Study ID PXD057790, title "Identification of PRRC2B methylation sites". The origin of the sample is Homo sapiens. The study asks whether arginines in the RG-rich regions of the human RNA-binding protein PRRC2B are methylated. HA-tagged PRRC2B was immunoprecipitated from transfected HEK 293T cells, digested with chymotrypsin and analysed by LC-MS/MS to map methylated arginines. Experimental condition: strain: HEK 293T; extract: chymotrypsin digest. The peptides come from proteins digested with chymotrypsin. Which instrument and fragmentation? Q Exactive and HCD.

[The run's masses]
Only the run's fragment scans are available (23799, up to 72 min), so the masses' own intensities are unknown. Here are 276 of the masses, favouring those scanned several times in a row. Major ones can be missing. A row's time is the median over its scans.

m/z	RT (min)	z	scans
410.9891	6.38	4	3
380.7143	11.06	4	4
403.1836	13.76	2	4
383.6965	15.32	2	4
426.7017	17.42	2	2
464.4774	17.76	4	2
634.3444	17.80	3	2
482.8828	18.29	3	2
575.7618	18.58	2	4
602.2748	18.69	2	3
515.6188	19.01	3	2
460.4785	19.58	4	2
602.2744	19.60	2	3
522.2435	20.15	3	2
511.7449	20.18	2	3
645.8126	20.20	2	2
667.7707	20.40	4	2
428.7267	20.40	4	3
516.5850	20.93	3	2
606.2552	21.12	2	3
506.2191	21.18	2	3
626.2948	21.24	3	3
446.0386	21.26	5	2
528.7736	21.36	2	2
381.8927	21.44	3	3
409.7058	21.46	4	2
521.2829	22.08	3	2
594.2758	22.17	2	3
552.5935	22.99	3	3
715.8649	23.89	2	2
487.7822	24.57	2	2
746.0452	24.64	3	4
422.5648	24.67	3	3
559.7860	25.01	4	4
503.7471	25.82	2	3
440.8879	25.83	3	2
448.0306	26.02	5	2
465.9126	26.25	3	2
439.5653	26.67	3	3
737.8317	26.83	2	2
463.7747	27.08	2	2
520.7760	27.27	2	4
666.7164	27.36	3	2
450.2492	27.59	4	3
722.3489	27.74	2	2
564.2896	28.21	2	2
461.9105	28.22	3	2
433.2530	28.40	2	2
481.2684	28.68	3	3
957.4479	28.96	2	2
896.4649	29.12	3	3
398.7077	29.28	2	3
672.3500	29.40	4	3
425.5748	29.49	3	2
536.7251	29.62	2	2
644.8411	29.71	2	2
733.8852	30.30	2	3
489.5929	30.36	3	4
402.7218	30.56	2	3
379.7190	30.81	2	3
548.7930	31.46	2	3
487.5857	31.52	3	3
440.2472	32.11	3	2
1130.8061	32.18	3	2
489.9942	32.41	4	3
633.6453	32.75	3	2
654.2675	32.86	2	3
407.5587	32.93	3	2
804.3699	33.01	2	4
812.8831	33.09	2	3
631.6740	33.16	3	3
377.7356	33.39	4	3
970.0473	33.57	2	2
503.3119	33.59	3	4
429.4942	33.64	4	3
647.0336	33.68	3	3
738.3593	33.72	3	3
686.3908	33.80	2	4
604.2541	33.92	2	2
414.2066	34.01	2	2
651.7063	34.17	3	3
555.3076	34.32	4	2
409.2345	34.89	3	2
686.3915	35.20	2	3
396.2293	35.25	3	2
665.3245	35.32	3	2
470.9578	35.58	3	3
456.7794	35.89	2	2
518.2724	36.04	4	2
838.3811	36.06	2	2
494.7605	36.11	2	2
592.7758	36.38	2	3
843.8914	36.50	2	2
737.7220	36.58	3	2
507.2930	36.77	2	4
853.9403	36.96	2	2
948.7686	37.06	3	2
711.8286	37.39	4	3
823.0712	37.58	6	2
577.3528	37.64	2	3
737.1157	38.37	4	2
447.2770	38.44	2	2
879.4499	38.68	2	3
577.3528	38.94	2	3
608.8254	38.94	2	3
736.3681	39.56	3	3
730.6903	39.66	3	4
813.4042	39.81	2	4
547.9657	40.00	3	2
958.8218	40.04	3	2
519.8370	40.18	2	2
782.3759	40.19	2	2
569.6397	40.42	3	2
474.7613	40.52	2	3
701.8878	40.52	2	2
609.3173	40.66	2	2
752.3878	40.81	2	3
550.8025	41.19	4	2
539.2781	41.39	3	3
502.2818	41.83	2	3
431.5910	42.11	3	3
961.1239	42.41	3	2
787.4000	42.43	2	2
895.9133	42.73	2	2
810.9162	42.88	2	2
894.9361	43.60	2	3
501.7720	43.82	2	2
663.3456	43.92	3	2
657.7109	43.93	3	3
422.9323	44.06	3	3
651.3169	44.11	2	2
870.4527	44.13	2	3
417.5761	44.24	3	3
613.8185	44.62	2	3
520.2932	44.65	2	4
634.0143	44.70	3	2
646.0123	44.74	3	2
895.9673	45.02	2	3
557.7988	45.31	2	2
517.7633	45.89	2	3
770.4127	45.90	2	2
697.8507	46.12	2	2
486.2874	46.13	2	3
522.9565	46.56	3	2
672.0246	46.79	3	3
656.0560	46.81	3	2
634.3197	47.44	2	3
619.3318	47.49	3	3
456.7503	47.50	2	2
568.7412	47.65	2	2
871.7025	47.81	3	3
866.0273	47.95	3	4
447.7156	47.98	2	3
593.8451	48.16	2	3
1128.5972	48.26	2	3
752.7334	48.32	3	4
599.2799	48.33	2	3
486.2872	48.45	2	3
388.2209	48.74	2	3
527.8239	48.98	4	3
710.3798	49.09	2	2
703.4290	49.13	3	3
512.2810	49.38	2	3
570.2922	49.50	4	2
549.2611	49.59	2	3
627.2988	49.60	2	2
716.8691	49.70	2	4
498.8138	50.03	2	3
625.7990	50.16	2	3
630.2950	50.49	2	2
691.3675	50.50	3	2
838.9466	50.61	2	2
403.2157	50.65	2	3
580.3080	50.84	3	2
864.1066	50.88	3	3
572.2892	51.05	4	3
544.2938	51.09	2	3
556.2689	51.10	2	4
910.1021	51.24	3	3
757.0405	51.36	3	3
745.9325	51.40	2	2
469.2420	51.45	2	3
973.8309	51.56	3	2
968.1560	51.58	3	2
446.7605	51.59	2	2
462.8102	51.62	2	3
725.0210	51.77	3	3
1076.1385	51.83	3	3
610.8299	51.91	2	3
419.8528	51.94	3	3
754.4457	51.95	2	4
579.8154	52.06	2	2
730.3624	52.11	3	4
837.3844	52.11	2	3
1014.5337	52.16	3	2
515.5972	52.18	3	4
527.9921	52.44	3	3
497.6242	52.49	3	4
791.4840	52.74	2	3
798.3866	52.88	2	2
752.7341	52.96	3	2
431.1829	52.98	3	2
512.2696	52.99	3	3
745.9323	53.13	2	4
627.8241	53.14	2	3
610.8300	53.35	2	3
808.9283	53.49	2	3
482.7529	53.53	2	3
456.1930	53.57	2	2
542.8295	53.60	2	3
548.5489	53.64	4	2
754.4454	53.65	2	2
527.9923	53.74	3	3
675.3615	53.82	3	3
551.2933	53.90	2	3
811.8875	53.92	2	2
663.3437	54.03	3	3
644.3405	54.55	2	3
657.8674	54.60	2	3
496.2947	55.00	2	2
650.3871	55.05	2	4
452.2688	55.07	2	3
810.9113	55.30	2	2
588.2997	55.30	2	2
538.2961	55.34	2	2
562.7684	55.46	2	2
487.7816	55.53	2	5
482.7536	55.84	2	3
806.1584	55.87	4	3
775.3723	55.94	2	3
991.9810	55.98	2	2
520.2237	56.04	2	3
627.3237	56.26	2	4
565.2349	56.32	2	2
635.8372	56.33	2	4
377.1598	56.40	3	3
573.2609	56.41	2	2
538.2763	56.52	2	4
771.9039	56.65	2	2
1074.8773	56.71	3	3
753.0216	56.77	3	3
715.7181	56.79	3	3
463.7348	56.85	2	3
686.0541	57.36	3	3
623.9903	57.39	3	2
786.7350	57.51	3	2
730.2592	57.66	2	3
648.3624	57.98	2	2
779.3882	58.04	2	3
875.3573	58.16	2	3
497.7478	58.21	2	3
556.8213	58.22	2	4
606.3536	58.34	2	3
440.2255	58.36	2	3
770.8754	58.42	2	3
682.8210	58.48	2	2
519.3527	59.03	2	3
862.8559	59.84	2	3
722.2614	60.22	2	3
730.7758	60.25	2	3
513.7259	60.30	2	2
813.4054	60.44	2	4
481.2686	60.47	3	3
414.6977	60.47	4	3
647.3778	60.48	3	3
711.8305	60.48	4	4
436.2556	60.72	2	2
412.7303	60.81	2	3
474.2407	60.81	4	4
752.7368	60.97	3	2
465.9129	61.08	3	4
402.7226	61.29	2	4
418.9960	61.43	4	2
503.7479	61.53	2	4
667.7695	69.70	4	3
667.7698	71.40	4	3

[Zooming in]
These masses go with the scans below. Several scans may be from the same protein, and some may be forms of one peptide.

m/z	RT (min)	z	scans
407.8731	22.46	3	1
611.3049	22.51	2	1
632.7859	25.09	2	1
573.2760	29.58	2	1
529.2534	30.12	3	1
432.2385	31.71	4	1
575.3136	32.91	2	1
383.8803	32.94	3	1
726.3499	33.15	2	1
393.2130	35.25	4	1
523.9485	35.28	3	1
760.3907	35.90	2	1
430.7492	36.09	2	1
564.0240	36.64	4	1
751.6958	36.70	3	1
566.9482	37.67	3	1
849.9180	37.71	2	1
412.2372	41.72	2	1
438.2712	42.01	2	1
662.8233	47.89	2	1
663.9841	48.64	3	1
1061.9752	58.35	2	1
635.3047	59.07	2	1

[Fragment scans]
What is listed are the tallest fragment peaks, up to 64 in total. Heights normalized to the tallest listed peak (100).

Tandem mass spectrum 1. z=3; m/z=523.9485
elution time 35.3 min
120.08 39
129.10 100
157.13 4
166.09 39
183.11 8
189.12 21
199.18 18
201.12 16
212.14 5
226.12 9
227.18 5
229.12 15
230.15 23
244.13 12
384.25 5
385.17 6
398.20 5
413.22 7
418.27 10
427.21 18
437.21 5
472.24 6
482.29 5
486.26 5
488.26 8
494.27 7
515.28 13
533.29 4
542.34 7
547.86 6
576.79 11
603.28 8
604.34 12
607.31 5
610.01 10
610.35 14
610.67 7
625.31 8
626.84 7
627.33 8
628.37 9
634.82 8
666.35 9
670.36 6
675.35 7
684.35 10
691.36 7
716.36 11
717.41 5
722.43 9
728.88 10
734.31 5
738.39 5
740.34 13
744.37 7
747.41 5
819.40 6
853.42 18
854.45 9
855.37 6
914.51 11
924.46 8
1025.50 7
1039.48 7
Best candidate: IDKDMIHIADTKVA (0.99)
Source protein: Eukaryotic translation initiation factor 3 subunit L (EIF3L, Q9Y262)
Annotated peaks:
y2 189.12
y4 418.27
y5 533.29
y7 717.41
y11++ 607.31
y13++ 728.88
y13+++ 486.26
b2 229.12
b4 472.24
b5 603.28
b6 716.36
b7 853.42
b7++ 427.21
b10++ 576.79
b12++ 691.36
y5-H2O 515.28
a2 201.12
internal-HIAD 437.21
internal-KDMI 488.26

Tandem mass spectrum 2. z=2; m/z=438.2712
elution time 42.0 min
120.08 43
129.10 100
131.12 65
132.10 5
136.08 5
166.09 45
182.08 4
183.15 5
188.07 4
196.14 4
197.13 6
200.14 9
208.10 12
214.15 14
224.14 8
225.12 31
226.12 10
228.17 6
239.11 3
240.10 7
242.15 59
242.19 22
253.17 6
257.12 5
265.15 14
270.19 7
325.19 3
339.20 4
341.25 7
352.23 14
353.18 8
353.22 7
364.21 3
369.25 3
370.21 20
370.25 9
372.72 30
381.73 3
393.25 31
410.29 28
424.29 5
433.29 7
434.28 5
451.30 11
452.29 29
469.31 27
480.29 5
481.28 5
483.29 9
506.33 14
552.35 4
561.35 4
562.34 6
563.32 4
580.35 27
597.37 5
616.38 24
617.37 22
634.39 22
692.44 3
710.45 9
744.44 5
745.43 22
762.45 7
Best candidate: LQQLKVF (0.99)
Source protein: Eukaryotic translation initiation factor 3 subunit L (EIF3L, Q9Y262)
Annotated peaks:
y1 166.09
y2 265.15
y3 393.25
y4 506.33
y5 634.39
y6 762.45
y6++ 381.73
b2 242.15
b3 370.21
b4 483.29
b6 710.45
y5-NH3 617.37
y6-NH3 745.43
b2-H2O 224.14
b2-NH3 225.12
b3-NH3 353.18
b6-H2O 692.44
a2 214.15
internal-KV 228.17
internal-LK 242.19
internal-QQ 257.12
internal-LKV 341.25
internal-QLK 370.25
internal-QLKV 469.31
Imm-F 120.08

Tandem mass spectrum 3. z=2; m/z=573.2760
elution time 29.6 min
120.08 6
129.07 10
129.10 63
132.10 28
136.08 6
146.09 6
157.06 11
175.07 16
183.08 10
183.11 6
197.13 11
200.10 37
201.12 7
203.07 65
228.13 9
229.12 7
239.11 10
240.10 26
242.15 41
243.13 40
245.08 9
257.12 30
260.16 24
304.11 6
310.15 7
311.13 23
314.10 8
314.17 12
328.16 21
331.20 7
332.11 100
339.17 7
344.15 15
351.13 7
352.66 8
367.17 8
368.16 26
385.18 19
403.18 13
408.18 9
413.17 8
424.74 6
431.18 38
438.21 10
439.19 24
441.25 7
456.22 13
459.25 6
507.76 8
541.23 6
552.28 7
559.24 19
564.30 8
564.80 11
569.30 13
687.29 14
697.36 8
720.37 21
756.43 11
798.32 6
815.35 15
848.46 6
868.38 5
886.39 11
Best candidate: SDEVQQQAQL (0.99)
Source protein: Eukaryotic translation initiation factor 3 subunit L (EIF3L, Q9Y262)
Annotated peaks:
y1 132.10
y2 260.16
y3 331.20
y4 459.25
b2 203.07
b3 332.11
b4 431.18
b5 559.24
b6 687.29
b7 815.35
b8 886.39
y2-H2O 242.15
y2-NH3 243.13
y3-NH3 314.17
y4-H2O 441.25
b3-H2O 314.10
b4-H2O 413.17
b5-H2O 541.23
b7-NH3 798.32
b8-H2O 868.38
a2 175.07
a3 304.11
a4 403.18
internal-QA 200.10
internal-EV-CO 201.12
internal-VQ 228.13
internal-EV 229.12
internal-DE 245.08
internal-QQ 257.12
internal-QQA 328.16
internal-QQQA 456.22

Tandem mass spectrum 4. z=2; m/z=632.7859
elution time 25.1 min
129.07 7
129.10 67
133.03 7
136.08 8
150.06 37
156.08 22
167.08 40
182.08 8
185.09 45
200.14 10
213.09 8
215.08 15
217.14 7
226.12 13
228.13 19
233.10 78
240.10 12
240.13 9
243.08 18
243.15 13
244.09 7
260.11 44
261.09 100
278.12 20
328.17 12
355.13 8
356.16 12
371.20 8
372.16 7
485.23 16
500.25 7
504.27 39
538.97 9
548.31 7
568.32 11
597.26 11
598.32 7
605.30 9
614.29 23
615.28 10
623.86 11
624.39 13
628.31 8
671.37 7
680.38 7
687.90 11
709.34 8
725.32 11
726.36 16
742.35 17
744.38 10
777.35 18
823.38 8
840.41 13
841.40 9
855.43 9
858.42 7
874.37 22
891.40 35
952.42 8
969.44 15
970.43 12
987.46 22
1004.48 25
Best candidate: EMINKQNEQM (0.99)
Source protein: Eukaryotic translation initiation factor 3 subunit L (EIF3L, Q9Y262)
Annotated peaks:
y1 150.06
y2 278.12
y6 777.35
y7 891.40
y8 1004.48
b2 261.09
b7 858.42
b8 987.46
y2-H2O 260.11
y7-NH3 874.37
b2-H2O 243.08
b3-H2O 356.16
b6-H2O 726.36
b7-H2O 840.41
b7-NH3 841.40
b8-H2O 969.44
b8-NH3 970.43
b8-H2O++ 485.23
a2 233.10
internal-IN-CO 200.14
internal-IN 228.13
internal-NK 243.15
internal-NE 244.09
internal-NKQ 371.20

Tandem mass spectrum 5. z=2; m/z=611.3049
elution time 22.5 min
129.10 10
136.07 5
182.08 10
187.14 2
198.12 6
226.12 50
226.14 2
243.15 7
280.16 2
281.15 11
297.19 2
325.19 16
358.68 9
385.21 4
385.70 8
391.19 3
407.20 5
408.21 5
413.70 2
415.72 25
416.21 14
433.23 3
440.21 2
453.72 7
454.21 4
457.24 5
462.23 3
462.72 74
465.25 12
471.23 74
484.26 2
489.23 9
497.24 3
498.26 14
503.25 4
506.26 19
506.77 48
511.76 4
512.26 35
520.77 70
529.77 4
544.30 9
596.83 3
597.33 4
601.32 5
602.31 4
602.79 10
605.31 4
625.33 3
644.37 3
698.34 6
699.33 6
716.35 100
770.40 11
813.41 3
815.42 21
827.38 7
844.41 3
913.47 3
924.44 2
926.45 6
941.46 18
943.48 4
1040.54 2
Best candidate: RMQKGDPQVY (0.99)
Source protein: Eukaryotic translation initiation factor 3 subunit L (EIF3L, Q9Y262)
Annotated peaks:
y1 182.08
y2 281.15
y4 506.26
b3 416.21
b4 544.30
b5 601.32
b6 716.35
b6++ 358.68
b7 813.41
b7++ 407.20
b8 941.46
b8++ 471.23
b9 1040.54
b9++ 520.77
y4-NH3 489.23
b6-H2O 698.34
b6-NH3 699.33
b8-NH3 924.44
b8-H2O++ 462.23
b8-NH3++ 462.72
b9-H2O++ 511.76
b9-NH3++ 512.26
a8 913.47
prec-NH3++ 602.79
internal-PQ-CO 198.12
internal-PQ 226.12
internal-PQV 325.19
internal-DPQV 440.21
Imm-Y 136.07

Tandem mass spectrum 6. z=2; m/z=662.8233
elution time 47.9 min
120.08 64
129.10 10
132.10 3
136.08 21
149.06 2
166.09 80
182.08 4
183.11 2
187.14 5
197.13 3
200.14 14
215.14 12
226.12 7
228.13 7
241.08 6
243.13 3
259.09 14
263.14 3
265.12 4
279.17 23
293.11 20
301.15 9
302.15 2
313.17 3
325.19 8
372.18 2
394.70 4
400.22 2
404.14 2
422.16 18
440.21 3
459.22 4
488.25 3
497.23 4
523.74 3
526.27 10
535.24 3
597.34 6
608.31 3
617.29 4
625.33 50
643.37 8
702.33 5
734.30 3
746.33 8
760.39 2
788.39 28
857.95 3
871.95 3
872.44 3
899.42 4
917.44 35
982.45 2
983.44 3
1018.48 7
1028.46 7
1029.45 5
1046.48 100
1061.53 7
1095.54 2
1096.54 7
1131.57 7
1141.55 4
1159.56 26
Best candidate: KGDPQVYEELF (0.99)
Source protein: Eukaryotic translation initiation factor 3 subunit L (EIF3L, Q9Y262)
Annotated peaks:
y1 166.09
y2 279.17
b3 301.15
b5 526.27
b6 625.33
b6++ 313.17
b7 788.39
b7++ 394.70
b8 917.44
b8++ 459.22
b9 1046.48
b9++ 523.74
b10 1159.56
b6-NH3 608.31
b8-H2O 899.42
b9-H2O 1028.46
b9-NH3 1029.45
b10-H2O 1141.55
a6 597.34
a7 760.39
a9 1018.48
a10 1131.57
internal-QV-CO 200.14
internal-PQ 226.12
internal-QV 228.13
internal-EE-H2O 241.08
internal-EE 259.09
internal-VY 263.14
internal-YE-CO 265.12
internal-YE 293.11
internal-PQV 325.19
internal-EEL 372.18
internal-YEE-H2O 404.14
internal-YEE 422.16
internal-DPQV 440.21
internal-PQVY 488.25
internal-YEEL 535.24
internal-PQVYE 617.29
internal-PQVYEE 746.33
Imm-F 120.08
Imm-Y 136.08

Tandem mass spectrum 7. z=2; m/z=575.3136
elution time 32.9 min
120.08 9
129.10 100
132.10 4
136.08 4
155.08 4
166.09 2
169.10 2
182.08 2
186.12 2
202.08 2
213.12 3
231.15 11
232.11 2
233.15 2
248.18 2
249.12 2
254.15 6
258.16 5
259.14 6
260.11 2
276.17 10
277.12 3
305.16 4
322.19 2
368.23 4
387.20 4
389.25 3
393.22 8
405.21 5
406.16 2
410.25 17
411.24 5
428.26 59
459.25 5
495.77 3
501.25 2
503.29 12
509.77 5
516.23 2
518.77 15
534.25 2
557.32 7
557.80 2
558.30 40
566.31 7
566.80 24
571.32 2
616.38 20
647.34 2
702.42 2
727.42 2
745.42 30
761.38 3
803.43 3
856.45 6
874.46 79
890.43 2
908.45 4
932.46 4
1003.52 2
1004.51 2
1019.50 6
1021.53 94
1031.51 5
Best candidate: KFEELNRTL (0.90)
Source protein: Eukaryotic translation initiation factor 3 subunit L (EIF3L, Q9Y262)
Annotated peaks:
y1 132.10
y2 233.15
y3 389.25
y4 503.29
y5 616.38
y6 745.42
y7 874.46
y8 1021.53
b2 276.17
b3 405.21
b4 534.25
b5 647.34
b6 761.38
b7++ 459.25
b8++ 509.77
y7-H2O 856.45
y8-H2O 1003.52
y8-NH3 1004.51
b2-H2O 258.16
b2-NH3 259.14
b3-H2O 387.20
b8-NH3++ 501.25
a2 248.18
prec-H2O++ 566.31
prec-NH3++ 566.80
internal-FE-CO 249.12
internal-FE 277.12
internal-FEE 406.16
Imm-F 120.08

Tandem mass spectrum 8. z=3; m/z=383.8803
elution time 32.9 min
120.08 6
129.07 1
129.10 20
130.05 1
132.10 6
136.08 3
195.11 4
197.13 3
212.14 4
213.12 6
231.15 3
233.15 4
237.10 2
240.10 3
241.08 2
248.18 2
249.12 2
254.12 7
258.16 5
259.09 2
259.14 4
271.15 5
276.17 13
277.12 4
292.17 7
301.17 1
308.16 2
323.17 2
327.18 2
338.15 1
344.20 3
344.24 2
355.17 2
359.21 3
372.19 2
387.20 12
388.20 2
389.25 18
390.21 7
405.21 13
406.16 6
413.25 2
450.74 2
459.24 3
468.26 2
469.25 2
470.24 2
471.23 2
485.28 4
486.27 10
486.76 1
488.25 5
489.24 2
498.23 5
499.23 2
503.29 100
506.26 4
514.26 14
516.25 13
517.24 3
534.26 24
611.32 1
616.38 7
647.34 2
Same neutral mass as scan 7, in a different charge state and at about the same time. Recurring here: that scan's b4, b5, b7++, y1, y2, y3, y4 and y5.
Best candidate: KFEELNRTL (0.99)
Source protein: Eukaryotic translation initiation factor 3 subunit L (EIF3L, Q9Y262)
Annotated peaks:
y1 132.10
y2 233.15
y3 389.25
y4 503.29
y5 616.38
b2 276.17
b3 405.21
b4 534.26
b5 647.34
b7++ 459.24
y4-H2O 485.28
y4-NH3 486.27
b2-H2O 258.16
b2-NH3 259.14
b3-H2O 387.20
b4-H2O 516.25
b7-NH3++ 450.74
a2 248.18
a4 506.26
internal-EE-H2O 241.08
internal-FE-CO 249.12
internal-EE 259.09
internal-NR 271.15
internal-FE 277.12
internal-FEE 406.16
Imm-F 120.08

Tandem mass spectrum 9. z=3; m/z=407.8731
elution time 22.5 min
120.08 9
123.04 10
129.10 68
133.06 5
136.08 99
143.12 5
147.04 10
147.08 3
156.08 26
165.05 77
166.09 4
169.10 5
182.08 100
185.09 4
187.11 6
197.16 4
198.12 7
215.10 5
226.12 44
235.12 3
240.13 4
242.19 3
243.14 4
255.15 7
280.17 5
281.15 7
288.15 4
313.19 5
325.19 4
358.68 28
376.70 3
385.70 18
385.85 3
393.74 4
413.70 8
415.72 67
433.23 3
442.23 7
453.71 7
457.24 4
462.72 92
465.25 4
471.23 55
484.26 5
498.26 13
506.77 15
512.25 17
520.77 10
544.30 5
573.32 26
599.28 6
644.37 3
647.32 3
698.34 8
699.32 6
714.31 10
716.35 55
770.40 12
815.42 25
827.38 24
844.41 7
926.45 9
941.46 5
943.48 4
The same neutral mass as scan 5, in a different charge state and at about the same time. Shared peaks include scan 5's b4, b6, b6++, b8, b8++, b9++, y1 and y2.
Best candidate: RMQKGDPQVY (0.99)
Source protein: Eukaryotic translation initiation factor 3 subunit L (EIF3L, Q9Y262)
Annotated peaks:
y1 182.08
y2 281.15
b2 288.15
b4 544.30
b6 716.35
b6++ 358.68
b8 941.46
b8++ 471.23
b9++ 520.77
b6-H2O 698.34
b6-NH3 699.32
b8-NH3++ 462.72
b9-NH3++ 512.25
internal-PQ-CO 198.12
internal-PQ 226.12
internal-PQV 325.19
Imm-Y 136.08

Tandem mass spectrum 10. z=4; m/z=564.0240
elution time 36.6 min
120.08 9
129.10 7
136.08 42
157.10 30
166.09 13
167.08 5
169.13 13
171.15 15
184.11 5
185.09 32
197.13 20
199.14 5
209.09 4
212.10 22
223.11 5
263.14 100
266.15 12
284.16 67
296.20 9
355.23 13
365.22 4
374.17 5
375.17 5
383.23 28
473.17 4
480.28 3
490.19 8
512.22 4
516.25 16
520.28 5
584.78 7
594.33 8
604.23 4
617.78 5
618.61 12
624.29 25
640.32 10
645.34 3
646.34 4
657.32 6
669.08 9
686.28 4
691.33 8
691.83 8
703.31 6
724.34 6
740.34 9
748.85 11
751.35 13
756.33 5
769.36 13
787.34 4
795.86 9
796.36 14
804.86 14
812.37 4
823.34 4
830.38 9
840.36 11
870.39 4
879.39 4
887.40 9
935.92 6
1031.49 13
Best candidate: SPVVPNYDNVHPNYHKEPF (0.99)
Source protein: Eukaryotic translation initiation factor 3 subunit L (EIF3L, Q9Y262)
Annotated peaks:
y1 166.09
y2 263.14
y4 520.28
y8 1031.49
y8++ 516.25
y9++ 584.78
y11++ 691.33
y12++ 748.85
y13++ 830.38
y14++ 887.40
y15++ 935.92
y15+++ 624.29
b2 185.09
b3 284.16
b4 383.23
b5 480.28
b6 594.33
y3-H2O 374.17
y12-NH3++ 740.34
b2-H2O 167.08
b3-H2O 266.15
b4-H2O 365.22
a2 157.10
a4 355.23
internal-PV-CO 169.13
internal-VV-CO 171.15
internal-PN-CO 184.11
internal-PV 197.13
internal-VV 199.14
internal-PN 212.10
internal-PVV 296.20
internal-PNY 375.17
internal-PNYD 490.19
internal-HPNY 512.22
internal-PNYDN 604.23
internal-PNYHK 640.32
internal-PNYDNV 703.31
internal-PNYHKE 769.36
Imm-F 120.08
Imm-Y 136.08
y11++ iso1 691.83

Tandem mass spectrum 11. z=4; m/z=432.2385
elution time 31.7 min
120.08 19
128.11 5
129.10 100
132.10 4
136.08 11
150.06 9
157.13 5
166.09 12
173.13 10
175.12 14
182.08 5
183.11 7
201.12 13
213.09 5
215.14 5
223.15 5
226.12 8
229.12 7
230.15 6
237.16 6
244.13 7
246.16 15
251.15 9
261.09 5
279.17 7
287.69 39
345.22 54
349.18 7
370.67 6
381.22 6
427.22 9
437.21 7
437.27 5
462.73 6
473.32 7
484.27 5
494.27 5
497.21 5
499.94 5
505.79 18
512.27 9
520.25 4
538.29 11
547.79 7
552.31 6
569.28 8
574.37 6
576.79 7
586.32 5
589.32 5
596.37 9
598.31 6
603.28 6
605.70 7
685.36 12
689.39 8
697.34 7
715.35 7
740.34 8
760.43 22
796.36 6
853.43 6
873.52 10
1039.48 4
Against scan 1, this peptide measures about 156.10 Da heavier. Shared peaks include that scan's b2, b5, b7, b7++ and b10++. Shifted by that mass, divided by the ion's charge: that scan's y2 to 345.22 (y3 here), y4 to 574.37 (y5 here), y5 to 689.39 (y6 here), y7 to 873.52 (y8 here), y11++ to 685.36 (y12++ here).
Best candidate: IDKDMIHIADTKVAR (0.99)
Source protein: Eukaryotic translation initiation factor 3 subunit L (EIF3L, Q9Y262)
Annotated peaks:
y1 175.12
y2 246.16
y3 345.22
y4 473.32
y4++ 237.16
y5 574.37
y5++ 287.69
y6 689.39
y7 760.43
y8 873.52
y9++ 505.79
y12++ 685.36
y13+++ 499.94
y14+++ 538.29
b2 229.12
b5 603.28
b7 853.43
b7++ 427.22
b10++ 576.79
b13+++ 494.27
y5-NH3++ 279.17
a2 201.12
internal-IH-CO 223.15
internal-TK 230.15
internal-DK 244.13
internal-IH 251.15

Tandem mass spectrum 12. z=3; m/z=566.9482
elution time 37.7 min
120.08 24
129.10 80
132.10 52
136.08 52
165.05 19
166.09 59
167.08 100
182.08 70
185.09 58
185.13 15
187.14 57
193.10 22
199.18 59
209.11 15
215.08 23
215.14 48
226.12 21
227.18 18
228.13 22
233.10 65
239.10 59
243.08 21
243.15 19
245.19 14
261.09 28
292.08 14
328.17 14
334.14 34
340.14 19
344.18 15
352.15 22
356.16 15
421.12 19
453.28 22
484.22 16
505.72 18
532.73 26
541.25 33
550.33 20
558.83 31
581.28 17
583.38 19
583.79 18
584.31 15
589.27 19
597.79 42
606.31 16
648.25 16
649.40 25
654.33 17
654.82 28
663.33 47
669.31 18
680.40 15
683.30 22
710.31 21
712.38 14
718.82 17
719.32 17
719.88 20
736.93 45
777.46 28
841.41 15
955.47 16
Best candidate: EMINKQNEQMHALL (0.99)
Source protein: Eukaryotic translation initiation factor 3 subunit L (EIF3L, Q9Y262)
Annotated peaks:
y1 132.10
y2 245.19
y4 453.28
y6 712.38
y8 955.47
y10++ 606.31
y11++ 663.33
y12++ 719.88
b2 261.09
y11-H2O++ 654.33
y11-NH3++ 654.82
b2-H2O 243.08
b3-H2O 356.16
b11-H2O++ 683.30
b12-H2O++ 718.82
b12-NH3++ 719.32
a2 233.10
internal-MHA 340.14
Apparently also in the isolation window: LILKDPNKQVIRVY/3 at m/z 567.01, with y1 182.08, b2 227.18, y4 550.33, b5 583.38, y5 649.40, y6 777.46

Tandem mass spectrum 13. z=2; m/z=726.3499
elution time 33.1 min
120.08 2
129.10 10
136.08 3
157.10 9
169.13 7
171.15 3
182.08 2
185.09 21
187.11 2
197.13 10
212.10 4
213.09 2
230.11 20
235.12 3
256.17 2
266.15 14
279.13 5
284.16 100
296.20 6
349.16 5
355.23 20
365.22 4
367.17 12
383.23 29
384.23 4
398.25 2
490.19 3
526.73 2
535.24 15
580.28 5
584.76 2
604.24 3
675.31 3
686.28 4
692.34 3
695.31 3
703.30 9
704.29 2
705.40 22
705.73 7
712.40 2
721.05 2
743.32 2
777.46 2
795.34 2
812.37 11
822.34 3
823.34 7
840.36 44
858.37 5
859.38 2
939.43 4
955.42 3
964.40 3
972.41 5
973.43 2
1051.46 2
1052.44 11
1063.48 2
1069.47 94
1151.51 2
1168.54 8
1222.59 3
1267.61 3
Relative to scan 10, this peptide measures about 801.38 Da lighter. Recurring here: that scan's b2, b3 and b4. Shifted by that mass, divided by the ion's charge: scan 10's y8 to 230.11 (y2 here), y15++ to 535.24 (y9++ here).
Best candidate: SPVVPNYDNVHPN (0.99)
Source protein: Eukaryotic translation initiation factor 3 subunit L (EIF3L, Q9Y262)
Annotated peaks:
y2 230.11
y3 367.17
y5 580.28
y6 695.31
y7 858.37
y8 972.41
y9 1069.47
y9++ 535.24
y10 1168.54
y11 1267.61
b2 185.09
b3 284.16
b4 383.23
b11 1222.59
y2-H2O 212.10
y2-NH3 213.09
y3-H2O 349.16
y7-H2O 840.36
y9-H2O 1051.46
y9-NH3 1052.44
y9-NH3++ 526.73
y10-NH3 1151.51
b3-H2O 266.15
b4-H2O 365.22
a2 157.10
a3 256.17
a4 355.23
internal-PV-CO 169.13
internal-PV 197.13
internal-HP 235.12
internal-PVV 296.20
internal-PNYD 490.19
internal-PNYDNV 703.30
Imm-Y 136.08

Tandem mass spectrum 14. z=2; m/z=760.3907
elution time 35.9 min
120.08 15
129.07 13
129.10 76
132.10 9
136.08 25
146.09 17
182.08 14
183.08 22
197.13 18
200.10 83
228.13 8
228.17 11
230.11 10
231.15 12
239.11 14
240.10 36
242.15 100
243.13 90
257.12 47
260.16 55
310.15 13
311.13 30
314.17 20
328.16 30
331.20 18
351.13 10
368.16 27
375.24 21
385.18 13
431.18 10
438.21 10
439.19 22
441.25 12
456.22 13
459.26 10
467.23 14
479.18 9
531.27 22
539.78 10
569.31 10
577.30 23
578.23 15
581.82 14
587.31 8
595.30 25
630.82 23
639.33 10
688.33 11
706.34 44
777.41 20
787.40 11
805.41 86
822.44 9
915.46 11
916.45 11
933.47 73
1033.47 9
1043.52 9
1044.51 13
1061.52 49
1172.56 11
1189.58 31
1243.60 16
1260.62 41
Compared with scan 3, this peptide measures about 374.23 Da heavier. Shared peaks include scan 3's y1, y2, y3 and y4. Moved by the same mass: scan 3's b2 to 577.30 (b5 here), b3 to 706.34 (b6 here), b4 to 805.41 (b7 here), b5 to 933.47 (b8 here), b6 to 1061.52 (b9 here).
Best candidate: KVFSDEVQQQAQL (0.99)
Source protein: Eukaryotic translation initiation factor 3 subunit L (EIF3L, Q9Y262)
Annotated peaks:
y1 132.10
y2 260.16
y3 331.20
y4 459.26
y5 587.31
b2 228.17
b3 375.24
b5 577.30
b6 706.34
b7 805.41
b8 933.47
b8++ 467.23
b9 1061.52
b9++ 531.27
b10 1189.58
b10++ 595.30
b11 1260.62
b11++ 630.82
y2-H2O 242.15
y2-NH3 243.13
y3-NH3 314.17
y4-H2O 441.25
b6-H2O 688.33
b7-H2O 787.40
b8-H2O 915.46
b8-NH3 916.45
b9-H2O 1043.52
b9-NH3 1044.51
b10-NH3 1172.56
b11-NH3 1243.60
a7 777.41
internal-QA 200.10
internal-VQ 228.13
internal-QQ 257.12
internal-QQA 328.16
internal-QQQ 385.18
internal-SDEV 431.18
internal-QQQA 456.22
internal-FSDE 479.18
Imm-F 120.08

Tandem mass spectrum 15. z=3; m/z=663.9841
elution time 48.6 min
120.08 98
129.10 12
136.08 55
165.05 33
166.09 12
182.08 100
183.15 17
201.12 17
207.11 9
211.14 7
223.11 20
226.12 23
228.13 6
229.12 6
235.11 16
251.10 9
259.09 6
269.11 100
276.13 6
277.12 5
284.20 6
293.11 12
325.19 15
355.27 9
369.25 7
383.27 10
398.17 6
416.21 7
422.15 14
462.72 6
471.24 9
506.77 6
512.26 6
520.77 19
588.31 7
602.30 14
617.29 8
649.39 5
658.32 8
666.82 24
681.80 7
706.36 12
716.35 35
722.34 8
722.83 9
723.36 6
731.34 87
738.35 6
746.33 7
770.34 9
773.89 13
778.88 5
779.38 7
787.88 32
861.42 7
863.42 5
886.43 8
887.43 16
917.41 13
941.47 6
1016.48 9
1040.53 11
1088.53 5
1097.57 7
Compared with scan 9, the neutral mass is about 768.33 Da heavier. Shared peaks include scan 9's b6, b8, b8++, b9++ and y1.
Best candidate: RMQKGDPQVYEELFSY (0.99)
Source protein: Eukaryotic translation initiation factor 3 subunit L (EIF3L, Q9Y262)
Annotated peaks:
y1 182.08
y2 269.11
b6 716.35
b8 941.47
b8++ 471.24
b9 1040.53
b9++ 520.77
b10++ 602.30
b11++ 666.82
b12++ 731.34
b13++ 787.88
b14++ 861.42
y2-H2O 251.10
y3-H2O 398.17
b8-NH3++ 462.72
b9-NH3++ 512.26
b12-H2O++ 722.34
b12-NH3++ 722.83
b13-H2O++ 778.88
b13-NH3++ 779.38
internal-FS-CO 207.11
internal-PQ 226.12
internal-QV 228.13
internal-FS 235.11
internal-EE 259.09
internal-YE 293.11
internal-PQV 325.19
internal-YEE 422.15
internal-PQVYE 617.29
internal-PQVYEE 746.33
Imm-F 120.08
Imm-Y 136.08

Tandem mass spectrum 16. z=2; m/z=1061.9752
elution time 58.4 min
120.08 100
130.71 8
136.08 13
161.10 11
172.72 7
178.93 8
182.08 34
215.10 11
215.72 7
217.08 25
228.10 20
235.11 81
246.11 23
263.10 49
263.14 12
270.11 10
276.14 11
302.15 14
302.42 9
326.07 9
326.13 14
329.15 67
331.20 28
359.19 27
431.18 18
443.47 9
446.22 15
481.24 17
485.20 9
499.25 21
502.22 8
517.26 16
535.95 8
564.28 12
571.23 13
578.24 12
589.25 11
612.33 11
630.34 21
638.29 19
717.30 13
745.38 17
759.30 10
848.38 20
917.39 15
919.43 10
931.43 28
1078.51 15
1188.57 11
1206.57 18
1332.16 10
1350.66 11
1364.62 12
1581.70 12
Best candidate: TSGISALDGEFQSASEVDFY (0.99)
Source protein: Eukaryotic translation initiation factor 3 subunit L (EIF3L, Q9Y262)
Annotated peaks:
y1 182.08
y2 329.15
y8 917.39
b3 246.11
b4 359.19
b5 446.22
b6 517.26
b7 630.34
b8 745.38
b10 931.43
b11 1078.51
b12 1206.57
b14 1364.62
b3-H2O 228.10
b6-H2O 499.25
b7-H2O 612.33
b12-H2O 1188.57
a2 161.10
a4 331.20
internal-VD 215.10
internal-SE 217.08
internal-DF-CO 235.11
internal-DF 263.10
internal-FQ 276.14
internal-SEVD 431.18
Imm-F 120.08
Imm-Y 136.08

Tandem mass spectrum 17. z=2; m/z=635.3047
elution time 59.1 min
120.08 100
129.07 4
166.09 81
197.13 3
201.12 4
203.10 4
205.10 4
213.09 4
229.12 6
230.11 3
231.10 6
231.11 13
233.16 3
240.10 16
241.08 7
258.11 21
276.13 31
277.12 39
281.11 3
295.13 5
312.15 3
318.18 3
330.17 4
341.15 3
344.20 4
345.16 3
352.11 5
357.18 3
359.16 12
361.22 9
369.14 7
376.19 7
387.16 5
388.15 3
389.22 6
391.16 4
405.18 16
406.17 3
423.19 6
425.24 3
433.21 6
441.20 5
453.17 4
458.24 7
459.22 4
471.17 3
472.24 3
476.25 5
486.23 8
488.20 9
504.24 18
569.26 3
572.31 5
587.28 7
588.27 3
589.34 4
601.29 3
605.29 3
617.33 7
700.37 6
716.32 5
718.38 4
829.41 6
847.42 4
Best candidate: AGFLDLTEQEF (0.99)
Source protein: Eukaryotic translation initiation factor 3 subunit L (EIF3L, Q9Y262)
Annotated peaks:
y1 166.09
y2 295.13
y3 423.19
b2 129.07
b3 276.13
b4 389.22
b5 504.24
b6 617.33
b7 718.38
b8 847.42
y2-H2O 277.12
y3-H2O 405.18
b5-H2O 486.23
b7-H2O 700.37
b8-H2O 829.41
a4 361.22
a5 476.25
a6 589.34
internal-LD-CO 201.12
internal-TE-CO 203.10
internal-GF 205.10
internal-TE-H2O 213.09
internal-LD 229.12
internal-EQ-CO 230.11
internal-TE 231.10
internal-EQ-H2O 240.10
internal-EQ 258.11
internal-DLT-H2O 312.15
internal-GFL 318.18
internal-DLT 330.17
internal-TEQ-H2O 341.15
internal-TEQ 359.16
internal-FLD 376.19
internal-GFLD 433.21
internal-TEQE 488.20
Imm-F 120.08

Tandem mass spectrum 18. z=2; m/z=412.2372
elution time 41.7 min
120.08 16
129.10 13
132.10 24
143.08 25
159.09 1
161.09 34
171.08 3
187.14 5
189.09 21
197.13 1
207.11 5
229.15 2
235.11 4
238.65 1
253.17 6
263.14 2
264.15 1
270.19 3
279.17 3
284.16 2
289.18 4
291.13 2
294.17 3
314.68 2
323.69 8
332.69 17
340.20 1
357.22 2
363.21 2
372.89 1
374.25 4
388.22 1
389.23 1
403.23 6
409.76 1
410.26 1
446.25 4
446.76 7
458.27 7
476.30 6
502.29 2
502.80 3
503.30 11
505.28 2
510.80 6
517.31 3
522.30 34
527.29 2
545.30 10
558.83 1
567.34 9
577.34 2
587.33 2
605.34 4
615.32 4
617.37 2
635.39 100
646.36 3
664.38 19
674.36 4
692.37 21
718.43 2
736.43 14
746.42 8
Best candidate: STIRSFL (0.99)
Source protein: Eukaryotic translation initiation factor 3 subunit L (EIF3L, Q9Y262)
Annotated peaks:
y1 132.10
y2 279.17
y4 522.30
y5 635.39
y6 736.43
b2 189.09
b4 458.27
b5 545.30
b6 692.37
y4-NH3 505.28
y5-H2O 617.37
y6-H2O 718.43
b2-H2O 171.08
b3-H2O 284.16
b5-H2O 527.29
b5-H2O++ 264.15
b6-H2O 674.36
a2 161.09
a5 517.31
a6 664.38
prec-H2O++ 403.23
internal-SF-CO 207.11
internal-SF 235.11
internal-IR 270.19
internal-IRS 357.22
Imm-F 120.08

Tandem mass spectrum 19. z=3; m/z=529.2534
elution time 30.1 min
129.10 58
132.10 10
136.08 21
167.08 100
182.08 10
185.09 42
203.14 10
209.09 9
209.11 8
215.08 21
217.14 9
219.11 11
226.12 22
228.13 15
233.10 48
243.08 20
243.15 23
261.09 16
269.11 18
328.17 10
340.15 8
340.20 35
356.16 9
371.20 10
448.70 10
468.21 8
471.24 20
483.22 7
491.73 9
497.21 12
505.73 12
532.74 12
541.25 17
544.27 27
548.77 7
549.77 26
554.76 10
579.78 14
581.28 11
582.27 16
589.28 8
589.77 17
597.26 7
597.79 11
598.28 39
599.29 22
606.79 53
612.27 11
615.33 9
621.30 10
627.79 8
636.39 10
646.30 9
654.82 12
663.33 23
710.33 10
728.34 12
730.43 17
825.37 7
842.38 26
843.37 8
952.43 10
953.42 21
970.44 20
Against scan 12, the neutral mass is about 113.08 Da lighter. Shared peaks include that scan's b2 and y1. Moved by the same mass, divided by the ion's charge: that scan's y4 to 340.20 (y3 here), y6 to 599.29 (y5 here), y8 to 842.38 (y7 here), y10++ to 549.77 (y9++ here), y11++ to 606.79 (y10++ here).
Best candidate: EMINKQNEQMHAL (0.99)
Source protein: Eukaryotic translation initiation factor 3 subunit L (EIF3L, Q9Y262)
Annotated peaks:
y1 132.10
y2 203.14
y3 340.20
y4 471.24
y5 599.29
y6 728.34
y7 842.38
y8 970.44
y9++ 549.77
y10++ 606.79
y11++ 663.33
b2 261.09
y5-NH3 582.27
y6-H2O 710.33
y8-H2O 952.43
y8-NH3 953.42
y10-H2O++ 597.79
y10-NH3++ 598.28
y11-NH3++ 654.82
b2-H2O 243.08
b3-H2O 356.16
a2 233.10
internal-HA 209.11
internal-IN 228.13
internal-NK 243.15
internal-MH 269.11
internal-MHA 340.15
internal-NKQ 371.20
internal-QMHA 468.21

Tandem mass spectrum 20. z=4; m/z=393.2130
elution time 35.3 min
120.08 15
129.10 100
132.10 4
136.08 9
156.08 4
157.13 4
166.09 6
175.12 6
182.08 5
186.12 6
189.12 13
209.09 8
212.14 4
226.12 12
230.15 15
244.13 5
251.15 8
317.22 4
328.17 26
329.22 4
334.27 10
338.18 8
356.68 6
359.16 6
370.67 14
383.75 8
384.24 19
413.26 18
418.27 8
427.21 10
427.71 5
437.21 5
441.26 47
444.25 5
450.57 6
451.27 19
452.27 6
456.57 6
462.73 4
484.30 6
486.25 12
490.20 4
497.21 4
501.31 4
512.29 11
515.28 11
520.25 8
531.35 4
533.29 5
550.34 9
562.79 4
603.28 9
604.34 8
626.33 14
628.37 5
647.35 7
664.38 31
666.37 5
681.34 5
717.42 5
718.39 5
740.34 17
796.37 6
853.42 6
The same neutral mass as scan 1, in a different charge state and at about the same time. Shared peaks include scan 1's b5, b7, b7++, y2, y4, y5, y7 and y13+++.
Best candidate: IDKDMIHIADTKVA (0.85); alternatively another sequence or form (0.15)
Source protein: Eukaryotic translation initiation factor 3 subunit L (EIF3L, Q9Y262)
Annotated peaks:
y2 189.12
y3 317.22
y4 418.27
y5 533.29
y7 717.42
y13+++ 486.25
b5 603.28
b7 853.42
b7++ 427.21
y5-H2O 515.28
a3 329.22

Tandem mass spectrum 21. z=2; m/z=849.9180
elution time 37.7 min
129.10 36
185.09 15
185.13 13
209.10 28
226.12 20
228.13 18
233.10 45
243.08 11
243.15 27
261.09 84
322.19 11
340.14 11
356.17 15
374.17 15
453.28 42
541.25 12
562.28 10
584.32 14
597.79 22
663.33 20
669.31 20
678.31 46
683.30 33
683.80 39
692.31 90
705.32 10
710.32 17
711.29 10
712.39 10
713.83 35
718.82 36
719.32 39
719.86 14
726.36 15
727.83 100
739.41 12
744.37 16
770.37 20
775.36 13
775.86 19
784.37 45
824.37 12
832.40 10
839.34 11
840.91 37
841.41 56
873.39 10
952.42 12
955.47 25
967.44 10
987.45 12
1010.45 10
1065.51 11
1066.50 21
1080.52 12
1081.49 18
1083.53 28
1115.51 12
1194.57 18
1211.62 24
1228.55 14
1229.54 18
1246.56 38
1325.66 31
The same neutral mass as scan 12, in a different charge state and at about the same time. Recurring here: that scan's b2, y4, y6, y8 and y11++.
Best candidate: EMINKQNEQMHALL (0.99)
Source protein: Eukaryotic translation initiation factor 3 subunit L (EIF3L, Q9Y262)
Annotated peaks:
y4 453.28
y5 584.32
y6 712.39
y8 955.47
y9 1083.53
y10 1211.62
y11 1325.66
y11++ 663.33
b2 261.09
b3 374.17
b6 744.37
b8 987.45
b9 1115.51
b10 1246.56
b11++ 692.31
b12++ 727.83
b13++ 784.37
y9-H2O 1065.51
y9-NH3 1066.50
b2-H2O 243.08
b3-H2O 356.17
b6-H2O 726.36
b10-H2O 1228.55
b10-NH3 1229.54
b11-H2O++ 683.30
b11-NH3++ 683.80
b12-H2O++ 718.82
b12-NH3++ 719.32
b13-H2O++ 775.36
b13-NH3++ 775.86
a2 233.10
prec-H2O++ 840.91
internal-AL 185.13
internal-HA 209.10
internal-IN 228.13
internal-NK 243.15
internal-HAL 322.19
internal-MHA 340.14
prec-H2O++ iso1 841.41

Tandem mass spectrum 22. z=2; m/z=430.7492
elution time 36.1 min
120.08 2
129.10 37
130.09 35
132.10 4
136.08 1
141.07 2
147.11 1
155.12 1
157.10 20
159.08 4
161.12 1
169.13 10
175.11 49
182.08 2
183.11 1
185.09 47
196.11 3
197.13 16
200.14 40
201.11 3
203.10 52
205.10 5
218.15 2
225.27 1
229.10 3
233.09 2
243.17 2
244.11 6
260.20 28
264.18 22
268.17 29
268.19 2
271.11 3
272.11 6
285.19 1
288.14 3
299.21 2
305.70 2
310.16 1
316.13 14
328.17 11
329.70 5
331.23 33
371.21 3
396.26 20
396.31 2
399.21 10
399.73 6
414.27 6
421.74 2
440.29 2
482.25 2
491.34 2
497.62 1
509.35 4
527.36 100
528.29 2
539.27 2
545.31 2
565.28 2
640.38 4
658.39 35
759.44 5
Best candidate: TTMPVAKL (0.99)
Source protein: Eukaryotic translation initiation factor 3 subunit L (EIF3L, Q9Y262)
Annotated peaks:
y1 132.10
y2 260.20
y3 331.23
y5 527.36
y5++ 264.18
y6 658.39
y6++ 329.70
y7 759.44
b2 203.10
y2-NH3 243.17
b2-H2O 185.09
b3-H2O 316.13
a2 175.11
prec-H2O++ 421.74
internal-PV-CO 169.13
internal-PV 197.13
internal-AK 200.14
internal-MP-CO 201.11
internal-TM-CO 205.10
internal-MP 229.10
internal-TM 233.09
internal-PVA 268.17
internal-VAK 299.21
internal-MPV 328.17
internal-PVAK 396.26
internal-MPVA 399.21

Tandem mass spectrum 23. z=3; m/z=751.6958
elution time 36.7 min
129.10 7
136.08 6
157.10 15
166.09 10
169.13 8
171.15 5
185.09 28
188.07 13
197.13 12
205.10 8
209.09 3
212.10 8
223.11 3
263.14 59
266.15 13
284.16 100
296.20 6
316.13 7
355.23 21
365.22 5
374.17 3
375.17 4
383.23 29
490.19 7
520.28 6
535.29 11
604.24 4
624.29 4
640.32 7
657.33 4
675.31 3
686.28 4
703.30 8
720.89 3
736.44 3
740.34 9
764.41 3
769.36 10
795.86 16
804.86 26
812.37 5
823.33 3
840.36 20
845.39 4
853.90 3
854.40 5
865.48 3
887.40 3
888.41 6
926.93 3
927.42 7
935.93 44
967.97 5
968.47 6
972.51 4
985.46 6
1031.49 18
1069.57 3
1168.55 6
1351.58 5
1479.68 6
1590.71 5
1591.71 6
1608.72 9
Same neutral mass as scan 10, in a different charge state and at about the same time. The peaks in common include that scan's b3, b4, y1, y2, y4, y8, y14++ and y15++.
Best candidate: SPVVPNYDNVHPNYHKEPF (0.99)
Source protein: Eukaryotic translation initiation factor 3 subunit L (EIF3L, Q9Y262)
Annotated peaks:
y1 166.09
y2 263.14
y4 520.28
y5 657.33
y8 1031.49
y9 1168.55
y14++ 887.40
y15++ 935.93
y16++ 985.46
b2 185.09
b3 284.16
b4 383.23
y3-H2O 374.17
y12-NH3 1479.68
y12-NH3++ 740.34
y15-H2O++ 926.93
y15-NH3++ 927.42
b3-H2O 266.15
b4-H2O 365.22
b8-H2O 854.40
a2 157.10
a4 355.23
internal-PV-CO 169.13
internal-PV 197.13
internal-PN 212.10
internal-PVV 296.20
internal-PNY 375.17
internal-PNYD 490.19
internal-PNYDN 604.24
internal-PNYHK 640.32
internal-PNYDNV 703.30
internal-PNYHKE 769.36
Imm-Y 136.08

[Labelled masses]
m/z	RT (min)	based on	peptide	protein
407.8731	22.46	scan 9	RMQKGDPQVY	EIF3L
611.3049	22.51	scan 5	RMQKGDPQVY	EIF3L
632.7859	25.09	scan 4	EMINKQNEQM	EIF3L
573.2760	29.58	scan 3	SDEVQQQAQL	EIF3L
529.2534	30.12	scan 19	EMINKQNEQMHAL	EIF3L
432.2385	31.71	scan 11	IDKDMIHIADTKVAR	EIF3L
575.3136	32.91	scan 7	KFEELNRTL	EIF3L
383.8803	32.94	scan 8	KFEELNRTL	EIF3L
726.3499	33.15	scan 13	SPVVPNYDNVHPN	EIF3L
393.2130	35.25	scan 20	IDKDMIHIADTKVA	EIF3L
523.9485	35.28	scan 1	IDKDMIHIADTKVA	EIF3L
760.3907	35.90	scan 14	KVFSDEVQQQAQL	EIF3L
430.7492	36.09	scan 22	TTMPVAKL	EIF3L
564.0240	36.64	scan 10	SPVVPNYDNVHPNYHKEPF	EIF3L
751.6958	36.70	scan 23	SPVVPNYDNVHPNYHKEPF	EIF3L
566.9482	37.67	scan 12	EMINKQNEQMHALL	EIF3L
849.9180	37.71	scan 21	EMINKQNEQMHALL	EIF3L
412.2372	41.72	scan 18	STIRSFL	EIF3L
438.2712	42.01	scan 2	LQQLKVF	EIF3L
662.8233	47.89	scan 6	KGDPQVYEELF	EIF3L
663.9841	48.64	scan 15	RMQKGDPQVYEELFSY	EIF3L
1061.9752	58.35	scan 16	TSGISALDGEFQSASEVDFY	EIF3L
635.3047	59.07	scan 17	AGFLDLTEQEF	EIF3L

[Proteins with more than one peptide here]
- Scans 1, 2, 3, 4, 5, 6, 7, 8, 9, 10, 11, 12, 13, 14, 15, 16, 17, 18, 19, 20, 21, 22 and 23: 18 peptides of Eukaryotic translation initiation factor 3 subunit L (EIF3L, Q9Y262). These scans cover residues 358-371, 400-415, 422-464, 468-486, 503-537 and 549-557 of its 564 residues.